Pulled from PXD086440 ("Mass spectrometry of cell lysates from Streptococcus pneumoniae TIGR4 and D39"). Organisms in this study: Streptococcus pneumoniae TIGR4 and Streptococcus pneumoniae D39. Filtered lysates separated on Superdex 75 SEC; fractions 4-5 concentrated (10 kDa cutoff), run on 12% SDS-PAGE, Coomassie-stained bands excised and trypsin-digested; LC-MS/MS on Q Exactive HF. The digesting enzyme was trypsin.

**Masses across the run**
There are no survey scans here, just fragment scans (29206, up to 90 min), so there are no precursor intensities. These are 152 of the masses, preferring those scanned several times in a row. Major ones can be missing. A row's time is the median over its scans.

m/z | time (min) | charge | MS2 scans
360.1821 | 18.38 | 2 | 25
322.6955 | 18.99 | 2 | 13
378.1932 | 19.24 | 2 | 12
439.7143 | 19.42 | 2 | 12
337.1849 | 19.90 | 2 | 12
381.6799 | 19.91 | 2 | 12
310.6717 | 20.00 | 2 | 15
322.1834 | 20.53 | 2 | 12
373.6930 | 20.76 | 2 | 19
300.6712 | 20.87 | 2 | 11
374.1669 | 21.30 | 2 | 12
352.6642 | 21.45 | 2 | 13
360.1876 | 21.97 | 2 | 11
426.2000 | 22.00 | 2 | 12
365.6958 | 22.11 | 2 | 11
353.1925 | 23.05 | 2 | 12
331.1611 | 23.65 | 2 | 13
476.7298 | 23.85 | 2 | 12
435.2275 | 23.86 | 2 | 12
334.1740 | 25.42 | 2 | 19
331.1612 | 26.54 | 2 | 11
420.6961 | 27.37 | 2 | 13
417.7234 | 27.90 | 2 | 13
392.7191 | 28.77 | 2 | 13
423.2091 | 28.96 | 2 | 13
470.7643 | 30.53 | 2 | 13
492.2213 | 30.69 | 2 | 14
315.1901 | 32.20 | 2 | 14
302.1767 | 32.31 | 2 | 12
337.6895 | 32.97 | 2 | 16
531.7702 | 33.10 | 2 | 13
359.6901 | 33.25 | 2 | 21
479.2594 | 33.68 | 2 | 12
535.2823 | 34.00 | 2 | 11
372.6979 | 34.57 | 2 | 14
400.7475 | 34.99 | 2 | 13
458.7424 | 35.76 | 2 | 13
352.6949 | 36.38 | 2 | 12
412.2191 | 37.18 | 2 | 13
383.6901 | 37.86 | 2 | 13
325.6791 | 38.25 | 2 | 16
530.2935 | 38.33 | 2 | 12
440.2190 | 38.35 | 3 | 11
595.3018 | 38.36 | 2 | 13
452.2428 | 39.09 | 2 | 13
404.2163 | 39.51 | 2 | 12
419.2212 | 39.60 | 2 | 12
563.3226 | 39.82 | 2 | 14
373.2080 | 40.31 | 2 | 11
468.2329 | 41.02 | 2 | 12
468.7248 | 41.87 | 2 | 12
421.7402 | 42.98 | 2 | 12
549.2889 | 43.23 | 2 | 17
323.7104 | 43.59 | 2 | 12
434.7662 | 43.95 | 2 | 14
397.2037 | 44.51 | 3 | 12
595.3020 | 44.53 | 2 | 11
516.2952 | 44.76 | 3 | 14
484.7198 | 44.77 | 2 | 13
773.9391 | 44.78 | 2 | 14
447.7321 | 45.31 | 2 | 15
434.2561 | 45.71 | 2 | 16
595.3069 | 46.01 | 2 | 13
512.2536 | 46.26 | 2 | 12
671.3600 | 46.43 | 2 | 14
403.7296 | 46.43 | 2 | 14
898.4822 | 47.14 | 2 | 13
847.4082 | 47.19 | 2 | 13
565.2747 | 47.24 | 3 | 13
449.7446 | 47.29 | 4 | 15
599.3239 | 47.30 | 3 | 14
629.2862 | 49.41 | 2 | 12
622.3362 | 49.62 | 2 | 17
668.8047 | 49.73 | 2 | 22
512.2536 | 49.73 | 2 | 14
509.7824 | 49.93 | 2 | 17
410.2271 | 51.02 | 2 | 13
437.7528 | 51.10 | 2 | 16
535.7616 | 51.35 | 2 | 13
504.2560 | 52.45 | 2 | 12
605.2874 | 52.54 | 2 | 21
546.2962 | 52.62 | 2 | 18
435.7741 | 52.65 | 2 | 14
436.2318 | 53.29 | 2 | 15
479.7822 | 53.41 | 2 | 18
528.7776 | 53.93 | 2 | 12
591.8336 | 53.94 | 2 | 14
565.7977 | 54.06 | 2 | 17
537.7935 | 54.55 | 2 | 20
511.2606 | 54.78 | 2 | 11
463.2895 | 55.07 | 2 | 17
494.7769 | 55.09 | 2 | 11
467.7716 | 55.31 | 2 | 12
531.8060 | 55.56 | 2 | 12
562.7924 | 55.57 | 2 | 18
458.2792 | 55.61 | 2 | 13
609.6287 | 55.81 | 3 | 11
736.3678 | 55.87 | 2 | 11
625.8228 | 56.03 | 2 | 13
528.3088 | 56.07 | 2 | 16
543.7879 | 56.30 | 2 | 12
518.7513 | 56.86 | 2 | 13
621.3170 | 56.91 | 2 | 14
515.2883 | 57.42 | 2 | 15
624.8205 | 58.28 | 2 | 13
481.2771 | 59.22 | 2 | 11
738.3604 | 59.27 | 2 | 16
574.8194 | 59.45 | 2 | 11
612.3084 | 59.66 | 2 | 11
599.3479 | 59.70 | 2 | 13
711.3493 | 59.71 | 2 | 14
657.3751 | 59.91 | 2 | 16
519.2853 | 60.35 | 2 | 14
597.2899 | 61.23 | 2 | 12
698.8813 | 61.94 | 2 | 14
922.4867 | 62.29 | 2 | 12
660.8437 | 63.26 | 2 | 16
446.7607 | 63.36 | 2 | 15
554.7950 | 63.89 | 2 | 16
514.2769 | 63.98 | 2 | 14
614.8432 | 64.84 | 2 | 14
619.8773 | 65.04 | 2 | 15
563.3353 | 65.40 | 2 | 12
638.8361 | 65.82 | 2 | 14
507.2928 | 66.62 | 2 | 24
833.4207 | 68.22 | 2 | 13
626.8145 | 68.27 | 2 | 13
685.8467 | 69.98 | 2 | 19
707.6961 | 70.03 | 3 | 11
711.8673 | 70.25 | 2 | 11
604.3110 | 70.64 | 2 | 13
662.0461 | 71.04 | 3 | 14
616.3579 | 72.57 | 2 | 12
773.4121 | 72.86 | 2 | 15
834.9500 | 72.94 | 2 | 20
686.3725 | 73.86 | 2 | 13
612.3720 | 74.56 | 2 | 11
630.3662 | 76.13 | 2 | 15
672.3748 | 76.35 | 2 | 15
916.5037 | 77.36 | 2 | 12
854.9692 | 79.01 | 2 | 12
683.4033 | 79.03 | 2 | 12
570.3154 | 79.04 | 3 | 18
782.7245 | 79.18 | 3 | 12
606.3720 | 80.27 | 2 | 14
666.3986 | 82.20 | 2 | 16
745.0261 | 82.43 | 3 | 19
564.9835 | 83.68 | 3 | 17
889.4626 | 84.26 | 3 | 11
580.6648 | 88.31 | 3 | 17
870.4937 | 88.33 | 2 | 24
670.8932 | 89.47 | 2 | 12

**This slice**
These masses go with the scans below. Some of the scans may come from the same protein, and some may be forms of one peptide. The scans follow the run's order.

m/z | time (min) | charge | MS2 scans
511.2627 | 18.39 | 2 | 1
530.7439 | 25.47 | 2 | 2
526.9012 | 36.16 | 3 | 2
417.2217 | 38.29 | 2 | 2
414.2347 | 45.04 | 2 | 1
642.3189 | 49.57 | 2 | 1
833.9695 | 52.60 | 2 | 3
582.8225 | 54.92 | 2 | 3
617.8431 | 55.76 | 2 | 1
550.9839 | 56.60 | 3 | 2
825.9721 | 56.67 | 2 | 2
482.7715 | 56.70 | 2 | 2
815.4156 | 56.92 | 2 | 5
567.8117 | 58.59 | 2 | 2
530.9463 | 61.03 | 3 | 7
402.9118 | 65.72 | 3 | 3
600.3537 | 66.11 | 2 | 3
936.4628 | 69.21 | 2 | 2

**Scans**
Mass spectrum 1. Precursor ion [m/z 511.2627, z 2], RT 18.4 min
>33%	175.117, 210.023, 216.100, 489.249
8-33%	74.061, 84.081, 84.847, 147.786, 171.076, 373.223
Suggested sequence: TNYNRPTR
Estimated confidence: highly likely
Identified fragments: 74.06 is a1, 175.12 is y1, 216.10 is b2, 373.22 is y3

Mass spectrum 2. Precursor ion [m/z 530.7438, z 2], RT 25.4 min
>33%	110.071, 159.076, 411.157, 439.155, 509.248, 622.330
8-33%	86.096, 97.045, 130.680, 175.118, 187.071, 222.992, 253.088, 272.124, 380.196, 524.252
Suggested sequence: DADHIGYNR
Estimated confidence: almost certain
Identified fragments: 86.10 is imm(L/I), 110.07 is imm(H), 159.08 is a2, 175.12 is y1, 187.07 is b2, 380.20 is y6²⁺, 439.16 is b4, 509.25 is y4, 622.33 is y5

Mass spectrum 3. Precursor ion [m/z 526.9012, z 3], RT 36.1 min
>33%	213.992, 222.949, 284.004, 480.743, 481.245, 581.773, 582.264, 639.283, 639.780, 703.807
Suggested sequence: ATEDSDELEEERR
Estimated confidence: highly likely
Identified fragments: 480.74 is y7²⁺, 481.25 is y7²⁺ M+1, 581.77 is y9²⁺, 639.28 is y10²⁺, 703.81 is y11²⁺

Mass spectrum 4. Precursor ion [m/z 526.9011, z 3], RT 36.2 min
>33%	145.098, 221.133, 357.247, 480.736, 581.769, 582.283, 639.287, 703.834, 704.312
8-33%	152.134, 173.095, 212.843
Same precursor as scan 3 and at about the same time. The peaks in common include scan 3's y7²⁺, y9²⁺ and y10²⁺.
Suggested sequence: ATEDSDELEEERR
Estimated confidence: highly likely
Identified fragments: 145.10 is a2, 173.10 is b2, 480.74 is y7²⁺, 581.77 is y9²⁺, 639.29 is y10²⁺

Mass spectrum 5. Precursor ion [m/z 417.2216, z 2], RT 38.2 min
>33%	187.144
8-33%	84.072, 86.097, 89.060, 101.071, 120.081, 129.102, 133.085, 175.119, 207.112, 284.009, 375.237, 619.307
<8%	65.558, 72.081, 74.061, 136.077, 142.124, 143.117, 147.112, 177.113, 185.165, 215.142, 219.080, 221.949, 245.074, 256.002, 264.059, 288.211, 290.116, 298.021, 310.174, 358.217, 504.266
Suggested sequence: no peptide assigned

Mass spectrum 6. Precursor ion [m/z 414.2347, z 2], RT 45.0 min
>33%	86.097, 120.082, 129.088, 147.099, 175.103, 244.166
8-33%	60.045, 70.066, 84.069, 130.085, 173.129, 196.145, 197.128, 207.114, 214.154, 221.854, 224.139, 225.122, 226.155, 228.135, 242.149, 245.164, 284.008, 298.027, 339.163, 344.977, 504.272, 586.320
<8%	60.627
Suggested sequence: QLNLDPK
Estimated confidence: highly likely
Identified fragments: 70.07 is imm(P), 86.10 is imm(L/I), 130.09 is y1-NH3, 214.15 is a2, 224.14 is b2-H2O, 225.12 is b2-NH3, 226.16 is y2-H2O, 242.15 is b2, 244.17 is y2, 339.16 is b3-NH3, 586.32 is y5

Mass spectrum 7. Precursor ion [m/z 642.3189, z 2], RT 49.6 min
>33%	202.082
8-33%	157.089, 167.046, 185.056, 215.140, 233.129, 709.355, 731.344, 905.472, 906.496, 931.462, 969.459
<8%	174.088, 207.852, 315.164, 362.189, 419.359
Suggested sequence: SNIPYTM[+15.9949]VGGTK
Estimated confidence: highly likely
Identified fragments: 174.09 is a2, 185.06 is b2-NH3, 202.08 is b2, 315.16 is b3, 709.36 is y7, 905.47 is y9-CH4SO, 969.46 is y9

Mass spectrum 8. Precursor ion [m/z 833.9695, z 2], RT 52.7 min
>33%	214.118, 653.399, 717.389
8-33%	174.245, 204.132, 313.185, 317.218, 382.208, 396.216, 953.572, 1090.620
Suggested sequence: VNVSLHTAKPGM[+15.9949]VIGK
Estimated confidence: highly likely
Identified fragments: 204.13 is y2, 214.12 is b2, 313.19 is b3, 317.22 is y3, 382.21 is b4-H2O, 653.40 is y7-CH4SO, 717.39 is y7, 953.57 is y10-CH4SO

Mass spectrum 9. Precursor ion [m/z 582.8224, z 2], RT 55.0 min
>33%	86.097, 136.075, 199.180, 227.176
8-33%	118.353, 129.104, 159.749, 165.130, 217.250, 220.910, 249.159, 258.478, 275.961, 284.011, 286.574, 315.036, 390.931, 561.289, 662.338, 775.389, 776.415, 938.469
Suggested sequence: ILYLTNANSR
Estimated confidence: about even
Identified fragments: 86.10 is imm(L/I), 136.08 is imm(Y), 199.18 is a2, 227.18 is b2, 938.47 is y8

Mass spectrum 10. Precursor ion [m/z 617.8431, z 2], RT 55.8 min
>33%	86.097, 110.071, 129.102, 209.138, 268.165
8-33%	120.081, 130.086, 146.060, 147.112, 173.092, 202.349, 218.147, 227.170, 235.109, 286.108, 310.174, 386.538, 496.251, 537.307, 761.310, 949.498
Suggested sequence: ATIANQVNLYK
Estimated confidence: almost certain
Identified fragments: 86.10 is imm(L/I), 129.10 is y1-H2O, 130.09 is y1-NH3, 147.11 is y1, 173.09 is b2, 268.17 is b3-H2O, 310.17 is y2, 537.31 is y4, 949.50 is y8

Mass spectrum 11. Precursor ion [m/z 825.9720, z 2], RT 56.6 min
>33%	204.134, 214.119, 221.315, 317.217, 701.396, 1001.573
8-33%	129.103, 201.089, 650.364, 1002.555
Relative to scan 8, this peptide measures about 16.00 Da lighter. Shared peaks include scan 8's b2, y2 and y3. Moved by the same mass: scan 8's y7 to 701.40.
Suggested sequence: VNVSLHTAKPGMVIGK
Estimated confidence: highly likely
Identified fragments: 129.10 is y1-H2O, 204.13 is y2, 214.12 is b2, 317.22 is y3, 650.36 is b6, 701.40 is y7, 1001.57 is y10

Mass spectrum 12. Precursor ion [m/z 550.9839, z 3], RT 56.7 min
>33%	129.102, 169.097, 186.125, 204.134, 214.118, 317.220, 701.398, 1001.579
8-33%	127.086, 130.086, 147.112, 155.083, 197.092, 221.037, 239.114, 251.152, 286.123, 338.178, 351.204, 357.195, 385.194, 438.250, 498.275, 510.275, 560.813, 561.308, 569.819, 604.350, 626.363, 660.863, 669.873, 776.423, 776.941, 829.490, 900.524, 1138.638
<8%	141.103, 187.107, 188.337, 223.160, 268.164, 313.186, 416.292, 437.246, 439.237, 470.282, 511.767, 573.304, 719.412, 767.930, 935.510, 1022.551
Same neutral mass as scan 11, at another charge and at about the same time. Recurring here: that scan's b2, y2, y3, y7 and y10.
Suggested sequence: VNVSLHTAKPGMVIGK
Estimated confidence: almost certain
Identified fragments: 129.10 is y1-H2O, 130.09 is y1-NH3, 147.11 is y1, 186.13 is a2, 187.11 is y2-NH3, 197.09 is b2-NH3, 204.13 is y2, 214.12 is b2, 239.11 is int HT, 286.12 is int PGM, 313.19 is b3, 317.22 is y3, 338.18 is int SLH, 351.20 is y7²⁺, 416.29 is y4, 437.25 is int VSLH, 498.28 is int PGMVI, 560.81 is y11-H2O²⁺, 561.31 is y11-NH3²⁺, 569.82 is y11²⁺, 604.35 is y6, 626.36 is y12²⁺, 669.87 is y13²⁺, 701.40 is y7, 719.41 is y14²⁺, 767.93 is y15-NH3²⁺, 776.42 is y15²⁺, 829.49 is y8, 900.52 is y9, 1001.58 is y10, 1138.64 is y11

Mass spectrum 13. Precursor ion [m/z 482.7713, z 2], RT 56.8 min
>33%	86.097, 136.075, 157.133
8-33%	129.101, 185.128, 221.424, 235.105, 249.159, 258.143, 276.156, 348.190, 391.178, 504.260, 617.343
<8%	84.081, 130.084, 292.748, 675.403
Suggested sequence: IAYLIDEK
Estimated confidence: almost certain
Identified fragments: 84.08 is imm(K-NH3), 86.10 is imm(L/I), 129.10 is y1-H2O, 130.08 is y1-NH3, 136.08 is imm(Y), 157.13 is a2, 185.13 is b2, 235.11 is int AY, 258.14 is y2-H2O, 276.16 is y2, 348.19 is b3, 391.18 is y3, 504.26 is y4, 617.34 is y5

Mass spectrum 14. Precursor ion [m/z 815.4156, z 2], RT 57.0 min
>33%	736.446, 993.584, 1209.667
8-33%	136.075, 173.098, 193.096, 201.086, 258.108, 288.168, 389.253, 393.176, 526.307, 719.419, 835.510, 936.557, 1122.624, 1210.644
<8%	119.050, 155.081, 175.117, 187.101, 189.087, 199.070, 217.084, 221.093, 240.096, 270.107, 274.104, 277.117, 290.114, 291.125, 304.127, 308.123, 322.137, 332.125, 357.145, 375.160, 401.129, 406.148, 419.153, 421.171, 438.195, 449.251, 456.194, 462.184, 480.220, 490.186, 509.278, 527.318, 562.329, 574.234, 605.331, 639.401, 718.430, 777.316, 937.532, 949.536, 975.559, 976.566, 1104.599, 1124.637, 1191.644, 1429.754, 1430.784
Suggested sequence: AEGYSEGTVPLHTLR
Estimated confidence: almost certain
Identified fragments: 136.08 is imm(Y), 175.12 is y1, 193.10 is int GY-CO, 201.09 is b2, 221.09 is int GY, 240.10 is b3-H2O, 258.11 is b3, 274.10 is int SEG, 290.11 is int GYS-H2O, 308.12 is int GYS, 389.25 is y3, 393.18 is a4, 421.17 is b4, 449.25 is int PLHT, 490.19 is b5-H2O, 509.28 is y4-NH3, 526.31 is y4, 605.33 is y11²⁺, 639.40 is y5, 718.43 is y6-H2O, 719.42 is y6-NH3, 736.45 is y6, 777.32 is b8-H2O, 835.51 is y7, 936.56 is y8, 975.56 is y9-H2O, 976.57 is y9-NH3, 993.58 is y9, 1104.60 is y10-H2O, 1122.62 is y10, 1191.64 is y11-H2O, 1209.67 is y11, 1429.75 is y13

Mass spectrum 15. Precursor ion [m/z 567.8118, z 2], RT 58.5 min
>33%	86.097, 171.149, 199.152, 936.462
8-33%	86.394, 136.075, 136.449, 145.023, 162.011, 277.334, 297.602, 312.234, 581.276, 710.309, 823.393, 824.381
Suggested sequence: VVLLEENYR
Estimated confidence: almost certain
Identified fragments: 86.10 is imm(L/I), 136.08 is imm(Y), 171.15 is a2, 312.23 is b3, 581.28 is y4, 710.31 is y5, 823.39 is y6, 936.46 is y7

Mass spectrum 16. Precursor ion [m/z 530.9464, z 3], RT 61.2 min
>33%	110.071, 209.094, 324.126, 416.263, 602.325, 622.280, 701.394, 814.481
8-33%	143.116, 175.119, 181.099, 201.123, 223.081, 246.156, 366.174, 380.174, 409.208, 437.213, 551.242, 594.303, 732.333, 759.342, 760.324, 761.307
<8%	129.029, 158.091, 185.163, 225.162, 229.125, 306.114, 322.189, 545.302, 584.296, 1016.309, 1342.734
Suggested sequence: QPDLDAHLVGEGIAR
Estimated confidence: almost certain
Identified fragments: 110.07 is imm(H), 158.09 is y1-NH3, 175.12 is y1, 209.09 is b2-NH3, 246.16 is y2, 322.19 is int AHL, 380.17 is b7-H2O²⁺, 416.26 is y4, 437.21 is b8-NH3²⁺, 545.30 is y5, 551.24 is b5-H2O, 602.33 is y6, 622.28 is b6-H2O, 701.39 is y7, 759.34 is b7-H2O, 760.32 is b7-NH3, 814.48 is y8

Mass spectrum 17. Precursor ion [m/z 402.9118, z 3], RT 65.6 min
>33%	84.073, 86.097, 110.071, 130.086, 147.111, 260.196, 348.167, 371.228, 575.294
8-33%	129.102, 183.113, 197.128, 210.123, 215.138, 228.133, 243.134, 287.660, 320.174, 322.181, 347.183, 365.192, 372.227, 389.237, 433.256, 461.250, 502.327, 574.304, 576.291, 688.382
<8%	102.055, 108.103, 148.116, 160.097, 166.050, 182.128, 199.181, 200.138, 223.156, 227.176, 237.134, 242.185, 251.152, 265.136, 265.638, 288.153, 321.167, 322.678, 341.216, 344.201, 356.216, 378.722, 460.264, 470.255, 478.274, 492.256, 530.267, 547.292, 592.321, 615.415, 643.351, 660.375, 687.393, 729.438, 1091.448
Suggested sequence: QVHINIIEIK
Estimated confidence: almost certain
Identified fragments: 86.10 is imm(L/I), 102.06 is imm(E), 110.07 is imm(H), 129.10 is y1-H2O, 130.09 is y1-NH3, 147.11 is y1, 199.18 is int II-CO, 200.14 is a2, 210.12 is b2-H2O, 215.14 is int IE-CO, 223.16 is int HI-CO, 227.18 is int II, 228.13 is b2, 237.13 is int VH, 242.19 is y2-H2O, 243.13 is int IE, 251.15 is int HI, 260.20 is y2, 287.66 is b5-H2O²⁺, 288.15 is b5-NH3²⁺, 341.22 is int INI, 344.20 is b6-H2O²⁺, 347.18 is b3-H2O, 348.17 is b3-NH3, 356.22 is int IIE, 365.19 is b3, 371.23 is y3-H2O, 389.24 is y3, 460.26 is b4-H2O, 461.25 is b4-NH3, 478.27 is b4, 502.33 is y4, 574.30 is b5-H2O, 575.29 is b5-NH3, 592.32 is b5, 615.42 is y5, 687.39 is b6-H2O, 688.38 is b6-NH3, 729.44 is y6

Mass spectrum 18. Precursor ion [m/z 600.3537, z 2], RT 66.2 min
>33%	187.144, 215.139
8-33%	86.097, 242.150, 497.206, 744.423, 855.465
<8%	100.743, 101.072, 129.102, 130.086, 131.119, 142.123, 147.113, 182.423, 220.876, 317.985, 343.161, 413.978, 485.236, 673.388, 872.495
Suggested sequence: TILQAANEVIK
Estimated confidence: almost certain
Identified fragments: 86.10 is imm(L/I), 101.07 is imm(Q), 129.10 is y1-H2O, 130.09 is y1-NH3, 147.11 is y1, 187.14 is a2, 215.14 is b2, 242.15 is int LQ, 343.16 is int NEV, 673.39 is y6, 744.42 is y7, 855.47 is y8-NH3

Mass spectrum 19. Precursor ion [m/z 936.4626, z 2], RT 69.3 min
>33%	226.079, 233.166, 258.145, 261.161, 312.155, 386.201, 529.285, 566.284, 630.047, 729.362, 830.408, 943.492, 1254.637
Suggested sequence: LFDQNPDVLTYYQQK
Estimated confidence: highly likely
Identified fragments: 233.17 is a2, 258.15 is y2-NH3, 261.16 is b2, 312.16 is int PDV, 386.20 is y3-NH3, 729.36 is y5, 830.41 is y6, 943.49 is y7, 1254.64 is y10

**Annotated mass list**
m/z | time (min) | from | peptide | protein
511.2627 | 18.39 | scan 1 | TNYNRPTR | pcrA
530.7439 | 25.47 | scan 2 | DADHIGYNR | pcrA
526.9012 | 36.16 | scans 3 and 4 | ATEDSDELEEERR | pcrA
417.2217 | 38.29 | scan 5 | unknown | -
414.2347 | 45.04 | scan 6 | QLNLDPK | pcrA
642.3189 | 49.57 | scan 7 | SNIPYTM[+15.9949]VGGTK | pcrA
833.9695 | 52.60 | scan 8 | VNVSLHTAKPGM[+15.9949]VIGK | rpsC
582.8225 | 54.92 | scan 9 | ILYLTNANSR (uncertain) | pcrA, if the peptide is right
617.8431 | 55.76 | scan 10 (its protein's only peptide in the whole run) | ATIANQVNLYK | aga (rests on one peptide)
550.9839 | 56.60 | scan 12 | VNVSLHTAKPGMVIGK | rpsC
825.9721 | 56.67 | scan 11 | VNVSLHTAKPGMVIGK | rpsC
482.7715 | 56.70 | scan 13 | IAYLIDEK | pcrA
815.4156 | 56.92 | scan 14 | AEGYSEGTVPLHTLR | rpsC
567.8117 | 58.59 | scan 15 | VVLLEENYR | pcrA
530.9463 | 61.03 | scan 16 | QPDLDAHLVGEGIAR | rpsC
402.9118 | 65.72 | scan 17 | QVHINIIEIK | rpsC
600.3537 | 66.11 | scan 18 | TILQAANEVIK | pcrA
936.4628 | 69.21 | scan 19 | LFDQNPDVLTYYQQK | pcrA

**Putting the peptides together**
- Scans 1, 2, 3, 4, 6, 7, 13, 15, 18 and 19: 9 peptides of ATP-dependent DNA helicase (pcrA, A0A0H2UPX1). These scans cover residues 41-48, 98-106, 126-132, 197-211, 274-282, 286-296, 369-380, 587-599 and 626-633 of its 763 residues. Scan 9 may belong here too.
- Scans 8, 11, 12, 14, 16 and 17: 4 peptides of Small ribosomal subunit protein uS3 (rpsC, Q04MN0). These scans cover residues 63-78, 97-121 and 164-178 of its 217 residues.